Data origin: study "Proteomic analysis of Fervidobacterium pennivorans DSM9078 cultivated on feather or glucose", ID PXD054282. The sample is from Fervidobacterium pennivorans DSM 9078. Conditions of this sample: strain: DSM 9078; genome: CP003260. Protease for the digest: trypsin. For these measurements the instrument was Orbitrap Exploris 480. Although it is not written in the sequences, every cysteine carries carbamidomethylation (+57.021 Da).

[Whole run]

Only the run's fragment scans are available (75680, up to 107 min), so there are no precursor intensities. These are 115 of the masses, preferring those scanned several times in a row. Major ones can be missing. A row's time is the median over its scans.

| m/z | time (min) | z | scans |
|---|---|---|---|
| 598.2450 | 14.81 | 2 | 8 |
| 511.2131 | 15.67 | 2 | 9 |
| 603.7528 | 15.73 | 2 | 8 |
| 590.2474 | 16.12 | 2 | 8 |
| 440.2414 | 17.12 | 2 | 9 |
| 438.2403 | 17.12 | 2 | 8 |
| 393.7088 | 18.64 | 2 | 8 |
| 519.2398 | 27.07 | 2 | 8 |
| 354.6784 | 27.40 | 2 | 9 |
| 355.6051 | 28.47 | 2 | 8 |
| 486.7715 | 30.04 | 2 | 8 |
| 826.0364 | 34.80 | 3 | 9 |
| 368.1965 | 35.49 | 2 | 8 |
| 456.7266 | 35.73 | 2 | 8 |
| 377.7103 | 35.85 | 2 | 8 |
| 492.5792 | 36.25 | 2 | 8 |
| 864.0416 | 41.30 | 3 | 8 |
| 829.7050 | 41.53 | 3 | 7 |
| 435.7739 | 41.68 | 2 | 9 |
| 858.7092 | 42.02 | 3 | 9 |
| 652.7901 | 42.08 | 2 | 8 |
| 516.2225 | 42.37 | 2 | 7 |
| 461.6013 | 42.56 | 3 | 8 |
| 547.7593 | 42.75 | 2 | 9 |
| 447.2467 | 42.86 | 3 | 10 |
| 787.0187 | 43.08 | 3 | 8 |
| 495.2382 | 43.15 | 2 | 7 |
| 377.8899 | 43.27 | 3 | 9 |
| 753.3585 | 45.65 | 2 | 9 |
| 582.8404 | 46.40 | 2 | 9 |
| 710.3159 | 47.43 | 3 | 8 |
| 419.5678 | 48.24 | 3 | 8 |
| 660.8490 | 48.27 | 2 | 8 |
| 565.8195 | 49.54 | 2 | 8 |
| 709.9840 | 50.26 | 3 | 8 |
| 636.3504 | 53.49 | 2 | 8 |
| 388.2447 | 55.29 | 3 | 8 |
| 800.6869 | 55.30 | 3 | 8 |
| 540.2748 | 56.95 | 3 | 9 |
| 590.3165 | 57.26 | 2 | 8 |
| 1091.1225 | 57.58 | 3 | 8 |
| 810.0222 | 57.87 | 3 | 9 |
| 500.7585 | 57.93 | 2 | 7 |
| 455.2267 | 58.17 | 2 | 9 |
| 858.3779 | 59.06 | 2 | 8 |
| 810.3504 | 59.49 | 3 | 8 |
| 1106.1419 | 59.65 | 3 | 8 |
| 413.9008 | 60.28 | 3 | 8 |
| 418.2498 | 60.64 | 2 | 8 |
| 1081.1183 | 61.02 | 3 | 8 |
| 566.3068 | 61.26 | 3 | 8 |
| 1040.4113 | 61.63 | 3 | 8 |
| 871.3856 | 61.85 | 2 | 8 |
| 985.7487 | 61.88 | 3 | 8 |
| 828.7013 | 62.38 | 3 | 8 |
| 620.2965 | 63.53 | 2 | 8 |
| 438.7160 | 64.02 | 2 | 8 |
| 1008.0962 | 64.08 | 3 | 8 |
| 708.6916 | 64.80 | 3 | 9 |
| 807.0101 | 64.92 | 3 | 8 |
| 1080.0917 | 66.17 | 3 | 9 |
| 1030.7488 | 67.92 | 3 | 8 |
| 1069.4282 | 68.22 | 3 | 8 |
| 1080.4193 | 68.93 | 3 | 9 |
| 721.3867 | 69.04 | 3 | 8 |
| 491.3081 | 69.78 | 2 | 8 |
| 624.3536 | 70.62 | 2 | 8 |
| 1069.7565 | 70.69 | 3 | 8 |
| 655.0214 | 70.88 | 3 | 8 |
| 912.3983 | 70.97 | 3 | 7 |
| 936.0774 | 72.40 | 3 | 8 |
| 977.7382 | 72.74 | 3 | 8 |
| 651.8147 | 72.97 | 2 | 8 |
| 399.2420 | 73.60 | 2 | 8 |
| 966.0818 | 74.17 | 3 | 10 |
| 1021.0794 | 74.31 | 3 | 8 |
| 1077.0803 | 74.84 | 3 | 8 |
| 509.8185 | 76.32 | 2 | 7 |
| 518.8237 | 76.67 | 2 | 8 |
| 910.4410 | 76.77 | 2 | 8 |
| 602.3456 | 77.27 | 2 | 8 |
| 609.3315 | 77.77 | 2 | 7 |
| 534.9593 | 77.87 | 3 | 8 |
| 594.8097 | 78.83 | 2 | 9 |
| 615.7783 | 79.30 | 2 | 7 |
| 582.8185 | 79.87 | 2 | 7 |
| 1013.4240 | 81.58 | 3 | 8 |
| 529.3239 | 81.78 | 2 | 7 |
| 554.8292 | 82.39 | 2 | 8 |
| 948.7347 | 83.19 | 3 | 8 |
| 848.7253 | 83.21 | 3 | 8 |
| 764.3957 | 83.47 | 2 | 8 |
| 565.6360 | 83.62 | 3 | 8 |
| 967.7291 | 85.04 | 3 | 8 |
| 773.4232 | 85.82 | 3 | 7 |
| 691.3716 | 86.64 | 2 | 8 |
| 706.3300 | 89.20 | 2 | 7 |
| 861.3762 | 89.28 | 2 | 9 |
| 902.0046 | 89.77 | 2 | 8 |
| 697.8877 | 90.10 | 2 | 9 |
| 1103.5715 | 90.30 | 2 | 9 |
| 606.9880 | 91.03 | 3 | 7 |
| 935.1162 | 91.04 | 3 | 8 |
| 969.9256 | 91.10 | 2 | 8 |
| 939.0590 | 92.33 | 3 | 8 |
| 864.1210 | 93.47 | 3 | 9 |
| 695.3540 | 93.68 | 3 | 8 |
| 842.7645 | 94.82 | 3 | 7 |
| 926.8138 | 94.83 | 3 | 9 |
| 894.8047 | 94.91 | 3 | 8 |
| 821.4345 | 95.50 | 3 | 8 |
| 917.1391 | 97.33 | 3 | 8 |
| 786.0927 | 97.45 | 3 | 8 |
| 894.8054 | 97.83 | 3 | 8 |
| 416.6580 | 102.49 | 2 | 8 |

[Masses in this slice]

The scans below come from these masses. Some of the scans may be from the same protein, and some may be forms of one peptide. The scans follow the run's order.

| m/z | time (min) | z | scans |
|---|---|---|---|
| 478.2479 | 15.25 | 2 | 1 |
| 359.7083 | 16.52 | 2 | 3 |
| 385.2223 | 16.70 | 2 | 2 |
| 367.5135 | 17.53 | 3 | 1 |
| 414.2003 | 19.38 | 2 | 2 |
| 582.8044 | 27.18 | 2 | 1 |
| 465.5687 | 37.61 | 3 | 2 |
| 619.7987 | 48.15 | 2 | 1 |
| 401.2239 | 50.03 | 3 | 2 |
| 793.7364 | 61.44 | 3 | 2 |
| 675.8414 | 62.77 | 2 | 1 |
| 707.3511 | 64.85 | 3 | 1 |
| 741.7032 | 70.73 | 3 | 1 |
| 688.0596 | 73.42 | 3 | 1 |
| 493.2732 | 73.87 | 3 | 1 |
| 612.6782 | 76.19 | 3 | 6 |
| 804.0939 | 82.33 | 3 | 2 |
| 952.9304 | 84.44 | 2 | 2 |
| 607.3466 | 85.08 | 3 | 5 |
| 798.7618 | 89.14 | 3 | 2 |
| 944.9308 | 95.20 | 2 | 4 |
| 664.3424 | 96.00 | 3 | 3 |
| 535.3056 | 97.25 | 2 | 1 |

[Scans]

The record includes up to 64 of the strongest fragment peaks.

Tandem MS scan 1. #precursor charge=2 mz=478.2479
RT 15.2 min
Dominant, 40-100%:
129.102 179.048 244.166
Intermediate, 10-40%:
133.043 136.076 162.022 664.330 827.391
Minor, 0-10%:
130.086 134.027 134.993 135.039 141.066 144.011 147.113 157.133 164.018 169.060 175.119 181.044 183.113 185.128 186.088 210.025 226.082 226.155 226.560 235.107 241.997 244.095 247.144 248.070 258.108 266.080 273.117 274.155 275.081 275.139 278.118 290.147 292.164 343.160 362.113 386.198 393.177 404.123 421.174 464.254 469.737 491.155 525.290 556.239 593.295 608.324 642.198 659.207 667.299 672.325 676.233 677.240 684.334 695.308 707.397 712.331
Peak assignments:
129.102  y1-H2O
130.086  y1-NH3
136.076  Y immonium
147.113  y1
226.155  y2-H2O
244.166  y2
258.108  int. AEG
274.155  b2-H2O
275.139  b5^2+
292.164  b2
421.174  int. YAEG
464.254  y4
469.737  prec-NH3^2+
593.295  y5
664.330  y6
684.334  a6
695.308  b6-NH3
712.331  b6
827.391  y7
Suggested sequence: KYAEGYPK
P(correct): 99%
Other contenders: n/a

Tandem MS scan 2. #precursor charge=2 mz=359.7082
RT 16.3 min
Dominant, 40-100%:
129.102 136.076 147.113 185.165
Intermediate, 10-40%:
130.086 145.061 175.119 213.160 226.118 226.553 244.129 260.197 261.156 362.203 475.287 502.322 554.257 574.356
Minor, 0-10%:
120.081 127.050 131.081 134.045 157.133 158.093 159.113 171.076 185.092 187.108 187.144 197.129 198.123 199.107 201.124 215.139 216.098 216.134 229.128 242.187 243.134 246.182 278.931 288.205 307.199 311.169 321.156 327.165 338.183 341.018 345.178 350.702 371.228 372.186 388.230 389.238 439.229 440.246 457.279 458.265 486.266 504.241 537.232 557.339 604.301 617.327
Peak assignments:
127.050  b2-H2O
129.102  y1-H2O
130.086  y1-NH3
145.061  b2
147.113  y1
216.134  a3
226.118  b3-H2O
244.129  b3
261.156  y2
345.178  y3-NH3
350.702  prec-H2O^2+
362.203  y3
440.246  b5-H2O
457.279  y4-H2O
458.265  b5
475.287  y4
574.356  y5
Suggested sequence: GSVLTNK
P(correct): 98%
Other contenders: n/a

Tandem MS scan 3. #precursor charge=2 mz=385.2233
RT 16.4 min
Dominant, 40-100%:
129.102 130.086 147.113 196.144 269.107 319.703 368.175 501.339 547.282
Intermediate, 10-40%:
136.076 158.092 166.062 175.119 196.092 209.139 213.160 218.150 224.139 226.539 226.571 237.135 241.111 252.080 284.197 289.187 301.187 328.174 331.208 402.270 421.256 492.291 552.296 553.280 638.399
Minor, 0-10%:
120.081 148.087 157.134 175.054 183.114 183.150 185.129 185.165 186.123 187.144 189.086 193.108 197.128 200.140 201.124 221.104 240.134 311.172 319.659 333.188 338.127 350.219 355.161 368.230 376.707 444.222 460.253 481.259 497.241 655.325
Peak assignments:
129.102  y1-H2O
130.086  y1-NH3
147.113  y1
157.134  int. IA-CO
185.129  int. IA
185.165  int. VI-CO
200.140  y2-H2O
201.124  y2-NH3
209.139  int. HV-CO
213.160  int. VI
218.150  y2
237.135  int. HV
241.111  a2
269.107  b2
284.197  int. VIA
289.187  y3
319.703  y6^2+
350.219  int. HVI
368.175  b3
376.707  prec-NH3^2+
402.270  y4
421.256  int. HVIA
481.259  b4
501.339  y5
552.296  b5
638.399  y6
Suggested sequence: MHVIAAK
P(correct): 99%
Other contenders: n/a

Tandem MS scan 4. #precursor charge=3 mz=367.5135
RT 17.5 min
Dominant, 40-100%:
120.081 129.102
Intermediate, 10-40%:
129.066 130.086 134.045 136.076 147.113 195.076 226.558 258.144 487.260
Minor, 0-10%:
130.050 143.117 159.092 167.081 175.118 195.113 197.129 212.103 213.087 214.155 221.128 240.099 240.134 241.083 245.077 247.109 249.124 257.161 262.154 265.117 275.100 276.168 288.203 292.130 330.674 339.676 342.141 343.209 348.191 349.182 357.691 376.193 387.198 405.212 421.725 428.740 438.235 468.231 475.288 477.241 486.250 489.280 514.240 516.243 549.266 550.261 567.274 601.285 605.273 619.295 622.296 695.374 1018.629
Peak assignments:
120.081  F immonium
129.102  y1-H2O
130.086  y1-NH3
136.076  Y immonium
147.113  y1
241.083  b2-H2O
257.161  y2-H2O
258.144  y2-NH3
339.676  y5-NH3^2+
348.191  y5^2+
405.212  int. EFK
421.725  y6^2+
438.235  y3
477.241  y7-H2O^2+
486.250  y7^2+
516.243  b4-H2O
549.266  y4-H2O
550.261  y4-NH3
567.274  y4
695.374  y5
Suggested sequence: EEFKEYQK
P(correct): 99%
Other contenders: n/a

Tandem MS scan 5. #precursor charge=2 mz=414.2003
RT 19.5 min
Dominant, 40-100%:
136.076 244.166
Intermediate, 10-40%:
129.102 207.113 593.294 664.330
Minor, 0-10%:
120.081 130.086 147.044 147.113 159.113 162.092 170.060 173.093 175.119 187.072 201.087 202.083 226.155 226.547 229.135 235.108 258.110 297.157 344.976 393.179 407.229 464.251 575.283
Against scan 1, the neutral mass is about 128.10 Da lighter. Shared peaks include that scan's y1, y2, y4, y5 and y6.
Peak assignments:
129.102  y1-H2O
130.086  y1-NH3
136.076  Y immonium
147.113  y1
173.093  int. AE-CO
187.072  int. EG
201.087  int. AE
207.113  a2
226.155  y2-H2O
235.108  b2
244.166  y2
258.110  int. AEG
407.229  y3
464.251  y4
575.283  y5-H2O
593.294  y5
664.330  y6
Suggested sequence: YAEGYPK
P(correct): 99%
Other contenders: n/a

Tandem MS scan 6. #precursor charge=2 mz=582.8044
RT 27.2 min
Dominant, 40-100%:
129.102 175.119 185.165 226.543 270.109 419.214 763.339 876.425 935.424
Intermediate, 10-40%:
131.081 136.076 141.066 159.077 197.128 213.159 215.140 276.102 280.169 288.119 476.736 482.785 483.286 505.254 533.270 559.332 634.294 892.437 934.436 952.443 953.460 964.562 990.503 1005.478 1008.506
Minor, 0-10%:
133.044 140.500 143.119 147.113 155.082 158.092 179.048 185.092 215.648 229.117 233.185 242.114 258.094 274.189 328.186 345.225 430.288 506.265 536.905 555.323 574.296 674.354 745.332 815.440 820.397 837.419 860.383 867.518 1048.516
Peak assignments:
136.076  Y immonium
158.092  y1-NH3
175.119  y1
185.165  a2
213.159  b2
229.117  int. ID
280.169  y4^2+
328.186  b3
419.214  y6^2+
430.288  y3
533.270  y8^2+
559.332  y4
574.296  prec-NH3^2+
674.354  y5
820.397  y6-NH3
837.419  y6
934.436  y7-H2O
935.424  y7-NH3
952.443  y7
990.503  b8
1048.516  y8-NH3
Suggested sequence: VIDYDEVRR
P(correct): 99%
Other contenders: n/a

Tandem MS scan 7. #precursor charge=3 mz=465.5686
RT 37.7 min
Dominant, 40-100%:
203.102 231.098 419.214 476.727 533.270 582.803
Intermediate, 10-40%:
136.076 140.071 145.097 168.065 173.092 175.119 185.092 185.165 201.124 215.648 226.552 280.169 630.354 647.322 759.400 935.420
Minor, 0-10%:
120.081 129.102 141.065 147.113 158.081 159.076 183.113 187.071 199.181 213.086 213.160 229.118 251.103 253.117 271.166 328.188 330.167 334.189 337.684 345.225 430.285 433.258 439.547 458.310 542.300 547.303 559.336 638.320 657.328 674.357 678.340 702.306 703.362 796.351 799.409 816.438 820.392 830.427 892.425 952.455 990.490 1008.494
Against scan 6, the neutral mass is about 230.09 Da heavier. Shared peaks include that scan's y1, y3, y4, y4^2+, y5, y6^2+, y7 and y8^2+.
Peak assignments:
136.076  Y immonium
175.119  y1
185.165  int. VI-CO
201.124  int. EV-CO
203.102  a2
213.086  b2-H2O
213.160  int. VI
215.648  y3^2+
229.118  int. EV
231.098  b2
271.166  y4-H2O^2+
280.169  y4^2+
328.188  int. VID
330.167  b3
337.684  y5^2+
419.214  y6^2+
430.285  y3
476.727  y7^2+
533.270  y8^2+
542.300  y4-NH3
559.336  y4
582.803  y9^2+
638.320  y10-H2O^2+
647.322  y10^2+
657.328  y5-NH3
674.357  y5
820.392  y6-NH3
935.420  y7-NH3
952.455  y7
Suggested sequence: TEVIDYDEVRR
P(correct): 99%
Other contenders: n/a

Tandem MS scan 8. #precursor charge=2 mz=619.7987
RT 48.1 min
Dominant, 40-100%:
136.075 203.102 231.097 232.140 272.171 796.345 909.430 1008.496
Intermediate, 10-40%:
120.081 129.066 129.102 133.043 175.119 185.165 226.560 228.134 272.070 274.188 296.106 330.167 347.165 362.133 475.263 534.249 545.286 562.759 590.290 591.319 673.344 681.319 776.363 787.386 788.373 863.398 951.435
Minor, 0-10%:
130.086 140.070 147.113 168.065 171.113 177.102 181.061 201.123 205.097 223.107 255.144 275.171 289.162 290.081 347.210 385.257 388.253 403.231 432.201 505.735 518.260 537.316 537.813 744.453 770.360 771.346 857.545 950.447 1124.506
Relative to scan 7, the neutral mass is about 156.10 Da lighter. The peaks in common include that scan's b2, b3 and y1. Moved by the same mass: that scan's y3 to 274.188 (y2 here), y4 to 403.231 (y3 here), y5 to 518.260 (y4 here), y7 to 796.345 (y6 here).
Peak assignments:
136.075  Y immonium
175.119  y1
203.102  a2
231.097  b2
274.188  y2
330.167  b3
403.231  y3
518.260  y4
681.319  y5
796.345  y6
909.430  y7
1008.496  y8
Suggested sequence: TEVIDYDEVR
P(correct): 99%
Other contenders: n/a

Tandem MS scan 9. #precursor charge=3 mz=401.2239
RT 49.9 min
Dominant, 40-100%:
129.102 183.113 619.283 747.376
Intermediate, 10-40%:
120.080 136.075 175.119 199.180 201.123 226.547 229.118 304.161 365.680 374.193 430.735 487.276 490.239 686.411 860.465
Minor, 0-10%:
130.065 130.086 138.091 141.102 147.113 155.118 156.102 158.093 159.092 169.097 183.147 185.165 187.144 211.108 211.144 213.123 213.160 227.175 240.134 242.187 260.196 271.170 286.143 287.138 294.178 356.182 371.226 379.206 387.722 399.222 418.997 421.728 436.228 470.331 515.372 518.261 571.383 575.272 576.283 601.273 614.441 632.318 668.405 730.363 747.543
Peak assignments:
158.093  y1-NH3
159.092  W immonium
175.119  y1
185.165  int. VL-CO
199.180  int. LL-CO
201.123  a2
211.108  b2-H2O
213.160  int. VL
227.175  int. LL
229.118  b2
242.187  int. LK
287.138  y2-NH3
304.161  y2
365.680  y5-NH3^2+
371.226  int. LKE
374.193  y5^2+
421.728  y6-H2O^2+
430.735  y6^2+
487.276  y7^2+
490.239  y3
601.273  y4-H2O
619.283  y4
747.376  y5
860.465  y6
Suggested sequence: EVLLKEWER
P(correct): 99%
Other contenders: n/a

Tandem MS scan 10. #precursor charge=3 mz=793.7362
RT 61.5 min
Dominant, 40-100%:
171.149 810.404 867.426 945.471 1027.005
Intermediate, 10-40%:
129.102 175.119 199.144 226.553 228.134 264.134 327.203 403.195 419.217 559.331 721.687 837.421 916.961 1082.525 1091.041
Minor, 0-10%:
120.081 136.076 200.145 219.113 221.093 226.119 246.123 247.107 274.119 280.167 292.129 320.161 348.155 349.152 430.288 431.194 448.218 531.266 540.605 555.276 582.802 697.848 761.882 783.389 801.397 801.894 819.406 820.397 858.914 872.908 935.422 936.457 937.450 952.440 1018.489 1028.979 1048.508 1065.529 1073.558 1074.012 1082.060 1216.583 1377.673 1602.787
Against scan 7, this peptide measures about 984.50 Da heavier. The peaks in common include that scan's y1, y3, y4, y4^2+, y6^2+, y7 and y9^2+.
Peak assignments:
136.076  Y immonium
171.149  a2
175.119  y1
199.144  b2
200.145  b2 iso1
221.093  int. YG
226.119  int. PQ
228.134  int. VQ
264.134  int. QY-CO
280.167  y4^2+
292.129  int. QY
320.161  int. YGV
327.203  b3
349.152  int. QYG
419.217  y6^2+
430.288  y3
448.218  int. VQYG
555.276  int. PQTEV
559.331  y4
582.802  y9^2+
697.848  y11^2+
761.882  y12^2+
801.397  y13-H2O^2+
801.894  y13-NH3^2+
810.404  y13^2+
819.406  y6-H2O
820.397  y6-NH3
837.421  y6
858.914  y14-NH3^2+
867.426  y14^2+
916.961  y15^2+
935.422  y7-NH3
936.457  y16-H2O^2+
945.471  y16^2+
952.440  y7
1018.489  y17-NH3^2+
1027.005  y17^2+
1048.508  y8-NH3
1065.529  y8
1082.525  y18-NH3^2+
1091.041  y18^2+
1377.673  y11-NH3
1602.787  y13-NH3
Suggested sequence: VVQYGVNPQTEVIDYDEVRR
P(correct): 99%
Other contenders: n/a

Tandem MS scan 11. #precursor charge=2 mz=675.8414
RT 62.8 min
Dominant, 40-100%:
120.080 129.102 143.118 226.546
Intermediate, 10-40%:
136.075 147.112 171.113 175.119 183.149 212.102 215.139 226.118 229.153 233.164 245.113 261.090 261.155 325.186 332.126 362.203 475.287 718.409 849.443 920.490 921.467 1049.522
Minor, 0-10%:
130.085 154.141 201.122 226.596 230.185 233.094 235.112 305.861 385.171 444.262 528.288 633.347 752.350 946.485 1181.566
Compared with scan 2, this peptide measures about 632.27 Da heavier. Recurring here: scan 2's y1, y2, y3 and y4.
Peak assignments:
129.102  y1-H2O
130.085  y1-NH3
143.118  a2
147.112  y1
171.113  b2
261.155  y2
332.126  int. MEA
362.203  y3
475.287  y4
718.409  y7
849.443  y8
920.490  y9
1049.522  y10
Suggested sequence: AVMEAMGSVLTNK
P(correct): 99%
Other contenders: n/a

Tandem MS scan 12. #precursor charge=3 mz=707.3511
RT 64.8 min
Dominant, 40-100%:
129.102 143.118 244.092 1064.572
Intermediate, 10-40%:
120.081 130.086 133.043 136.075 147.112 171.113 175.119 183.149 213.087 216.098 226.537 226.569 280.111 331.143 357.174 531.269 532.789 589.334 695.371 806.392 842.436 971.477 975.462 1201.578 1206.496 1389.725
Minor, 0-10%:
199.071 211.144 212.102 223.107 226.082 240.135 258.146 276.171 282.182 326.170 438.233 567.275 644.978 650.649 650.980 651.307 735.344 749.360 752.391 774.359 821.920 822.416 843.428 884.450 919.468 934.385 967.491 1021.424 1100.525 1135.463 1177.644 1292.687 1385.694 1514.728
Relative to scan 4, the neutral mass is about 1019.51 Da heavier. Shared peaks include that scan's y1, y3, y4 and y5.
Peak assignments:
120.081  F immonium
129.102  y1-H2O
130.086  y1-NH3
133.043  C(cam) immonium
136.075  Y immonium
143.118  a2
147.112  y1
171.113  b2
258.146  y2-NH3
331.143  b3
438.233  y3
567.275  y4
650.649  y15^3+
650.980  y15^3+ iso1
695.371  y5
735.344  b6
749.360  y12-NH3^2+
806.392  b7
821.920  y13^2+
822.416  y13^2+ iso1
842.436  y6
919.468  b8
971.477  y7
975.462  y15^2+
1100.525  y8
1201.578  y9
1385.694  y11
1514.728  y12
Suggested sequence: AVCFKEALTEEFKEYQK
P(correct): 99%
Other contenders: n/a

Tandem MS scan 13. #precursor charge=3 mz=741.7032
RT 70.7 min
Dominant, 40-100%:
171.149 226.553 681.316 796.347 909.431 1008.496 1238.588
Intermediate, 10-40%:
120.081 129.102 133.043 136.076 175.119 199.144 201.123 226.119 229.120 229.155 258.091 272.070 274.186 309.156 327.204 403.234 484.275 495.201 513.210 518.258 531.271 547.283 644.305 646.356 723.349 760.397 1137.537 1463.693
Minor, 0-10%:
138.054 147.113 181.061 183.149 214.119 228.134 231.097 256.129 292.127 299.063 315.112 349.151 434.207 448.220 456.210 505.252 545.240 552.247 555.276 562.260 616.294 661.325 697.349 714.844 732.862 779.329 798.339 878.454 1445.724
Compared with scan 10, this peptide measures about 156.10 Da lighter. The peaks in common include that scan's b2, b3 and y1. Moved by the same mass: that scan's y3 to 274.186 (y2 here), y4 to 403.234 (y3 here), y6 to 681.316 (y5 here), y7 to 796.347 (y6 here), y8 to 909.431 (y7 here).
Peak assignments:
136.076  Y immonium
171.149  a2
175.119  y1
199.144  b2
201.123  int. EV-CO
214.119  int. VN
226.119  int. PQ
228.134  int. VQ
229.120  int. EV
231.097  int. TE
274.186  y2
292.127  int. QY
327.204  b3
349.151  int. QYG
403.234  y3
448.220  int. VQYG
456.210  int. PQTE
518.258  y4
547.283  b5
555.276  int. PQTEV
646.356  b6
681.316  y5
723.349  y12-H2O^2+
760.397  b7
779.329  y6-NH3
796.347  y6
909.431  y7
1008.496  y8
1137.537  y9
1238.588  y10
1463.693  y12
Suggested sequence: VVQYGVNPQTEVIDYDEVR
P(correct): 99%
Other contenders: n/a

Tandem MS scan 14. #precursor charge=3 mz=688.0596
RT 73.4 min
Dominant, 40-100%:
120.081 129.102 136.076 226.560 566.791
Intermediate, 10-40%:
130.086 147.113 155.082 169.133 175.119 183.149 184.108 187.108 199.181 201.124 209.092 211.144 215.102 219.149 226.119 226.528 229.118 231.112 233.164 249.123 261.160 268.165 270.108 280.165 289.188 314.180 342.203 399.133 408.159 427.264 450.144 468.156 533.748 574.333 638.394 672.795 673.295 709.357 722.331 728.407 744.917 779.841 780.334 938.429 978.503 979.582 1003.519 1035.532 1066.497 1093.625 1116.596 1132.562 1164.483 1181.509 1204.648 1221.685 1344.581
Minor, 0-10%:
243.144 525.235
Relative to scan 3, the neutral mass is about 1292.72 Da heavier. The peaks in common include that scan's y1, y3 and y6.
Peak assignments:
120.081  F immonium
129.102  y1-H2O
130.086  y1-NH3
147.113  y1
201.124  y2-NH3
226.119  b2-NH3
243.144  b2
268.165  int. PGI
289.188  y3
314.180  b3
427.264  b4
574.333  b5
638.394  y6
728.407  b7
744.917  y15^2+
979.582  y9
1093.625  y11
1204.648  y12-NH3
1221.685  y12
Suggested sequence: NKAIFPGIQGGPLMHVIAAK
P(correct): 99%
Other contenders: n/a

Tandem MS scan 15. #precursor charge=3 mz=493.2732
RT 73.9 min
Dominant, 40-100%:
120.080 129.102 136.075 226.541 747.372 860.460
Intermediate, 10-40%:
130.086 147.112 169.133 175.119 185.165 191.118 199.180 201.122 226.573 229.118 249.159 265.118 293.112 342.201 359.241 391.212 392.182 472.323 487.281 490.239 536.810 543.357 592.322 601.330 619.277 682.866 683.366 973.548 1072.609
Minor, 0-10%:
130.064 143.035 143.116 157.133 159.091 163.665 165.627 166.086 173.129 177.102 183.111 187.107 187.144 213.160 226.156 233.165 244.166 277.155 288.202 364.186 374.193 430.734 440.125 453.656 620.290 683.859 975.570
Compared with scan 9, the neutral mass is about 276.15 Da heavier. The peaks in common include that scan's y1, y3, y4, y5, y5^2+, y6, y6^2+ and y7^2+.
Peak assignments:
136.075  Y immonium
159.091  W immonium
175.119  y1
185.165  int. VL-CO
201.122  int. EV-CO
213.160  int. VL
229.118  int. EV
249.159  a2
265.118  int. YE-CO
277.155  b2
293.112  int. YE
342.201  int. EVL
374.193  y5^2+
392.182  int. YEV
430.734  y6^2+
487.281  y7^2+
490.239  y3
536.810  y8^2+
592.322  y9-H2O^2+
601.330  y9^2+
619.277  y4
682.866  y10^2+
683.366  y10^2+ iso1
747.372  y5
860.460  y6
973.548  y7
1072.609  y8
Suggested sequence: IYEVLLKEWER
P(correct): 99%
Other contenders: n/a

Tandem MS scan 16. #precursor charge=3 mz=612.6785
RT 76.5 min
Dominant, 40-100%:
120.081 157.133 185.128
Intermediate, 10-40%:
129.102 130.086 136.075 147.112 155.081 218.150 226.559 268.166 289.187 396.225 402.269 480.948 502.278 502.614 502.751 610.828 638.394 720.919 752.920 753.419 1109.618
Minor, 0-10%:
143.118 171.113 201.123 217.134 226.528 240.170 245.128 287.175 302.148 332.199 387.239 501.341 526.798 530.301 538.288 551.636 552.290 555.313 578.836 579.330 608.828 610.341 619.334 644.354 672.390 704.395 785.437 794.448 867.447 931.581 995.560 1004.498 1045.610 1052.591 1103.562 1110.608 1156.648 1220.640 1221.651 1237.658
Against scan 14, this peptide measures about 226.14 Da lighter. Shared peaks include that scan's y1, y3 and y6. Shifted by that mass: scan 14's y12 to 995.560 (y9 here).
Peak assignments:
120.081  F immonium
129.102  y1-H2O
130.086  y1-NH3
143.118  int. GI-CO
147.112  y1
155.081  int. PG
157.133  a2
171.113  int. GI
185.128  b2
201.123  y2-NH3
217.134  int. FP-CO
218.150  y2
245.128  int. FP
268.166  int. PGI
289.187  y3
302.148  int. FPG
332.199  b3
396.225  int. PGIQ
402.269  y4
501.341  y5
502.278  y15^3+
502.614  y15^3+ iso1
526.798  y10^2+
555.313  y11^2+
610.828  y12-NH3^2+
619.334  y12^2+
638.394  y6
672.390  y14-CH4SO^2+
704.395  y14^2+
720.919  y15-CH4SO^2+
752.920  y15^2+
753.419  y15^2+ iso1
785.437  y7
995.560  y9
1045.610  y11-CH4SO
1052.591  y10
1109.618  y11
1220.640  y12-NH3
1221.651  y12-NH3 iso1
1237.658  y12
Suggested sequence: AIFPGIQGGPLM(+15.99)HVIAAK
P(correct): 99%
Other contenders: n/a

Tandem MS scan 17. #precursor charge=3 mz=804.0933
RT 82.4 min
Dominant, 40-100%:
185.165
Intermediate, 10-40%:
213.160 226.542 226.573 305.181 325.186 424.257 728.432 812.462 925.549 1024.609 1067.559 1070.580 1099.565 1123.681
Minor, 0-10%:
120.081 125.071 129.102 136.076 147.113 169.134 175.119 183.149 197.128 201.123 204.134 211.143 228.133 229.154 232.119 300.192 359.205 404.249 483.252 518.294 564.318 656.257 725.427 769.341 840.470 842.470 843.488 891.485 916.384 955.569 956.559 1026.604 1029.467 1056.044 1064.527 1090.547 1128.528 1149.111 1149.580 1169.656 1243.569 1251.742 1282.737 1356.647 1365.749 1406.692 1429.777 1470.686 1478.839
Peak assignments:
129.102  y1-H2O
147.113  y1
183.149  int. PL-CO
185.165  a2
201.123  int. VT
204.134  y2
211.143  int. PL
213.160  b2
228.133  int. LN
300.192  b3
305.181  y3
325.186  int. LNP
404.249  y4
424.257  int. PLNV
518.294  y5
728.432  y7
840.470  y15^2+
842.470  y8
955.569  y9
1056.044  y20^2+
1067.559  y21-CH4SO^2+
1070.580  y10
1090.547  y21-H2O^2+
1099.565  y21^2+
1128.528  b11
1149.111  y22^2+
1169.656  y11
1282.737  y12
1429.777  y13
Suggested sequence: IVSGGTDTHLM(+15.99)LVDLNPLNVTGK
P(correct): 99%
Other contenders: n/a

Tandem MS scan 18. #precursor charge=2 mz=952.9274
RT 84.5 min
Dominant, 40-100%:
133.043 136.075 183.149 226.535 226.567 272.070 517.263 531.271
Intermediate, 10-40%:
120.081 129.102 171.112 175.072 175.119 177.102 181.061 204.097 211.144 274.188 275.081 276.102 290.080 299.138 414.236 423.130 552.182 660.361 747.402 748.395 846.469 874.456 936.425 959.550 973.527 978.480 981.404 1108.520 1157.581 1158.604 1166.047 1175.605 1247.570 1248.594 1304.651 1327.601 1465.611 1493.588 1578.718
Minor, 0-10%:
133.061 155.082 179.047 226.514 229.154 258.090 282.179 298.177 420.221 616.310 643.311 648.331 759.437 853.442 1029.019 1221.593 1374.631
Peak assignments:
133.043  C(cam) immonium
136.075  Y immonium
175.119  y1
299.138  a2
660.361  y6
759.437  y7
874.456  y8
973.527  y9
1157.581  y10-H2O
1175.605  y10
1304.651  y11
1578.718  y14
Suggested sequence: YYGGCEW(+15.99)VDVAETLAR
P(correct): 90%
Other contenders: n/a

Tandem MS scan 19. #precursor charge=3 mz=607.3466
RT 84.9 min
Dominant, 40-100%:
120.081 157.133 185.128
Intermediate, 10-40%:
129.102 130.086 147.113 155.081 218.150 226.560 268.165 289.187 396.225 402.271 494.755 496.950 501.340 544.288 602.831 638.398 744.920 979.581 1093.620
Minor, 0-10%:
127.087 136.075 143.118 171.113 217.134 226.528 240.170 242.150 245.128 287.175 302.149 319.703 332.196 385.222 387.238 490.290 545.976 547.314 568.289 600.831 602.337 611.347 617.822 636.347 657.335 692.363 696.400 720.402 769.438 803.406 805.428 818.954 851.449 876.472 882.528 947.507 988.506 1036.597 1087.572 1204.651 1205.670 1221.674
Compared with scan 16, this peptide measures about 16.00 Da lighter. Recurring here: that scan's b2, b3, y1, y2, y3, y4, y5 and y6. Shifted by that mass, divided by the ion's charge: that scan's y7 to 769.438, y9 to 979.581, y10 to 1036.597, y11 to 1093.620, y11^2+ to 547.314.
Peak assignments:
120.081  F immonium
127.087  int. PG-CO
129.102  y1-H2O
130.086  y1-NH3
143.118  int. GI-CO
147.113  y1
155.081  int. PG
157.133  a2
171.113  int. GI
185.128  b2
217.134  int. FP-CO
218.150  y2
242.150  int. IQ
245.128  int. FP
268.165  int. PGI
289.187  y3
302.149  int. FPG
319.703  y6^2+
332.196  b3
385.222  y7^2+
396.225  int. PGIQ
402.271  y4
490.290  y9^2+
496.950  y15^3+
501.340  y5
545.976  y16^3+
547.314  y11^2+
602.831  y12-NH3^2+
611.347  y12^2+
638.398  y6
696.400  y14^2+
744.920  y15^2+
769.438  y7
882.528  y8
979.581  y9
1036.597  y10
1093.620  y11
1204.651  y12-NH3
1221.674  y12
Suggested sequence: AIFPGIQGGPLMHVIAAK
P(correct): 99%
Other contenders: n/a

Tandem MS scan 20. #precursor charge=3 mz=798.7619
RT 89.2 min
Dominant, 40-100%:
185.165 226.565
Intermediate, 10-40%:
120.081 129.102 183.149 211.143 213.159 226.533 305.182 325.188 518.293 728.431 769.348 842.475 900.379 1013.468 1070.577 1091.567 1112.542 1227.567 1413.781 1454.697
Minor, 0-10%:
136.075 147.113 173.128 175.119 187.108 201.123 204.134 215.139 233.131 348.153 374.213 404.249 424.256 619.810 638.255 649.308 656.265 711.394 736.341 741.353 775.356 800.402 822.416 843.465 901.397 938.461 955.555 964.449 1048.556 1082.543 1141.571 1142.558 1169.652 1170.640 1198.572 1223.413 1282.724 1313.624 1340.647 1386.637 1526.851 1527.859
Compared with scan 17, the neutral mass is about 15.99 Da lighter. Shared peaks include scan 17's y4, y5, y7, y8, y9, y10, y11 and y12. Shifted by that mass, divided by the ion's charge: that scan's b11 to 1112.542, y13 to 1413.781, y21^2+ to 1091.567.
Peak assignments:
129.102  y1-H2O
147.113  y1
173.128  int. VT-CO
183.149  int. PL-CO
185.165  a2
187.108  y2-NH3
201.123  int. VT
204.134  y2
211.143  int. PL
213.159  b2
305.182  y3
325.188  int. LNP
404.249  y4
424.256  int. PLNV
518.293  y5
711.394  y7-NH3
728.431  y7
842.475  y8
955.555  y9
1070.577  y10
1082.543  y21-H2O^2+
1091.567  y21^2+
1112.542  b11
1169.652  y11
1282.724  y12
1413.781  y13
1526.851  y14
1527.859  y14 iso1
Suggested sequence: IVSGGTDTHLMLVDLNPLNVTGK
P(correct): 99%
Other contenders: n/a

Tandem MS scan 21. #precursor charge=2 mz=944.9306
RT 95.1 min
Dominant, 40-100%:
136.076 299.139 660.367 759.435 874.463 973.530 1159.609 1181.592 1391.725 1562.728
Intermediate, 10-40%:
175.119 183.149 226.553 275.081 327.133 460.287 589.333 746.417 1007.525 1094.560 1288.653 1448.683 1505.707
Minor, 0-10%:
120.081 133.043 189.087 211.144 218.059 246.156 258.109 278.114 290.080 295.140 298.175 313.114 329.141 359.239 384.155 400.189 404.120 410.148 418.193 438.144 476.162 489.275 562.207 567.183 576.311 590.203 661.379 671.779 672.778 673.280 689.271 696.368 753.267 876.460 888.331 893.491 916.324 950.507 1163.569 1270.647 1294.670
Relative to scan 18, the neutral mass is about 15.99 Da lighter. The peaks in common include scan 18's y1, y6, y7, y8 and y9. Moved by the same mass: scan 18's y10 to 1159.609, y11 to 1288.653, y14 to 1562.728.
Peak assignments:
133.043  C(cam) immonium
136.076  Y immonium
175.119  y1
218.059  int. GC
246.156  y2
275.081  int. GGC
278.114  int. YGG
290.080  int. CE
299.139  a2
327.133  b2
359.239  y3
384.155  b3
404.120  int. GGCE
438.144  int. YGGC
460.287  y4
476.162  int. CEW
589.333  y5
660.367  y6
759.435  y7
874.463  y8
888.331  a7
916.324  b7
973.530  y9
1159.609  y10
1270.647  y11-H2O
1288.653  y11
1448.683  y12
1505.707  y13
1562.728  y14
Suggested sequence: YYGGCEWVDVAETLAR
P(correct): 99%
Other contenders: n/a

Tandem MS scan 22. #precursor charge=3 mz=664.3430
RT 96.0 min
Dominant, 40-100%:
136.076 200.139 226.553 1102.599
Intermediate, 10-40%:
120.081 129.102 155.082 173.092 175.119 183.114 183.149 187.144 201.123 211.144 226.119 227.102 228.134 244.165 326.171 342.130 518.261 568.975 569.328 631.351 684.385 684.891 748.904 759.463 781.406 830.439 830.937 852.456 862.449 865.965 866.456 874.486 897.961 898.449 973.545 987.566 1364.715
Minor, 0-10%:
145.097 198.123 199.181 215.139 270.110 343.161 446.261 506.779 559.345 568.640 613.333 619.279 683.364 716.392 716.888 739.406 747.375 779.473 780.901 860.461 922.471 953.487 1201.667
Against scan 15, the neutral mass is about 513.21 Da heavier. Shared peaks include that scan's y1, y4, y5, y6 and y7.
Peak assignments:
136.076  Y immonium
145.097  a2
155.082  b2-H2O
173.092  b2
175.119  y1
270.110  b3-H2O
568.640  y13^3+
568.975  y13^3+ iso1
619.279  y4
739.406  y11^2+
747.375  y5
852.456  y13^2+
860.461  y6
973.545  y7
1201.667  y9
1364.715  y10
Suggested sequence: ATDPEIYEVLLKEWER
P(correct): 99%
Other contenders: n/a

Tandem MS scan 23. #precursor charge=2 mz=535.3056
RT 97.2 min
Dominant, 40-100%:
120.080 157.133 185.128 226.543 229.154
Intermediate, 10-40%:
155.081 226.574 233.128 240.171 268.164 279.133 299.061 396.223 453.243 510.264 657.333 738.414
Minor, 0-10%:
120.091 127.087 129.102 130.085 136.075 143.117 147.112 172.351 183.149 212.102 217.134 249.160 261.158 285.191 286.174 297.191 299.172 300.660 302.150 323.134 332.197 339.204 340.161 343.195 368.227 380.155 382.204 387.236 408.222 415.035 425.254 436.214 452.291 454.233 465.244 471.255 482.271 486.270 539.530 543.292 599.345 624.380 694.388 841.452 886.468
Compared with scan 19, the neutral mass is about 750.42 Da lighter. The peaks in common include scan 19's b2 and b3. Shifted by that mass: scan 19's y9 to 229.154 (y2 here), y10 to 286.174 (y3 here), y11 to 343.195 (y4 here), y12 to 471.255 (y5 here).
Peak assignments:
120.080  F immonium
127.087  int. PG-CO
155.081  int. PG
157.133  a2
185.128  b2
212.102  int. GGP
229.154  y2
261.158  int. IF
268.164  y3-H2O
286.174  y3
299.172  int. GIQ
302.150  int. FPG
332.197  b3
340.161  int. QGGP
343.195  y4
396.223  int. PGIQ
453.243  int. PGIQG
454.233  y5-NH3
471.255  y5
486.270  b5
510.264  int. PGIQGG
599.345  b6
738.414  y8
841.452  b9
Suggested sequence: AIFPGIQGGPL
P(correct): 99%
Other contenders: n/a

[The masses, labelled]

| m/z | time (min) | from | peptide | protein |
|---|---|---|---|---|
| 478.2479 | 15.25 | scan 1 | KYAEGYPK | glyA |
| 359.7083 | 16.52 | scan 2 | GSVLTNK | glyA |
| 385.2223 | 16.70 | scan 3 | MHVIAAK | glyA |
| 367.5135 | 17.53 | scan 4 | EEFKEYQK | glyA |
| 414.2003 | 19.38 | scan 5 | YAEGYPK | glyA |
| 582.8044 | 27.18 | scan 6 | VIDYDEVRR | glyA |
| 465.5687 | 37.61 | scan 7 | TEVIDYDEVRR | glyA |
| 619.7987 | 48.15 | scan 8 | TEVIDYDEVR | glyA |
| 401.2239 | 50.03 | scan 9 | EVLLKEWER | glyA |
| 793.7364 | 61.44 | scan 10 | VVQYGVNPQTEVIDYDEVRR | glyA |
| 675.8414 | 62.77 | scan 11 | AVMEAMGSVLTNK | glyA |
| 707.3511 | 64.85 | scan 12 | AVCFKEALTEEFKEYQK | glyA |
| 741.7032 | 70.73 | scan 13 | VVQYGVNPQTEVIDYDEVR | glyA |
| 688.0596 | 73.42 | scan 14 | NKAIFPGIQGGPLMHVIAAK | glyA |
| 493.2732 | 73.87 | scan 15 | IYEVLLKEWER | glyA |
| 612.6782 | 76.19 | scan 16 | AIFPGIQGGPLM(+15.99)HVIAAK | glyA |
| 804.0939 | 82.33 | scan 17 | IVSGGTDTHLM(+15.99)LVDLNPLNVTGK | glyA |
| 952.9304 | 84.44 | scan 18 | YYGGCEW(+15.99)VDVAETLAR | glyA |
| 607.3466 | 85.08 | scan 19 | AIFPGIQGGPLMHVIAAK | glyA |
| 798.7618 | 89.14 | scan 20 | IVSGGTDTHLMLVDLNPLNVTGK | glyA |
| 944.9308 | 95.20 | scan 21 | YYGGCEWVDVAETLAR | glyA |
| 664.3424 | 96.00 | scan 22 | ATDPEIYEVLLKEWER | glyA |
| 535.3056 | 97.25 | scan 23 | AIFPGIQGGPL | glyA |

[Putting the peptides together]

- Scans 1, 2, 3, 4, 5, 6, 7, 8, 9, 10, 11, 12, 13, 14, 15, 16, 17, 18, 19, 20, 21, 22 and 23: 20 peptides of Serine hydroxymethyltransferase (glyA, H9UAC1). These scans cover residues 7-22, 39-58, 61-76, 139-158, 249-285 and 305-327 of its 425 residues.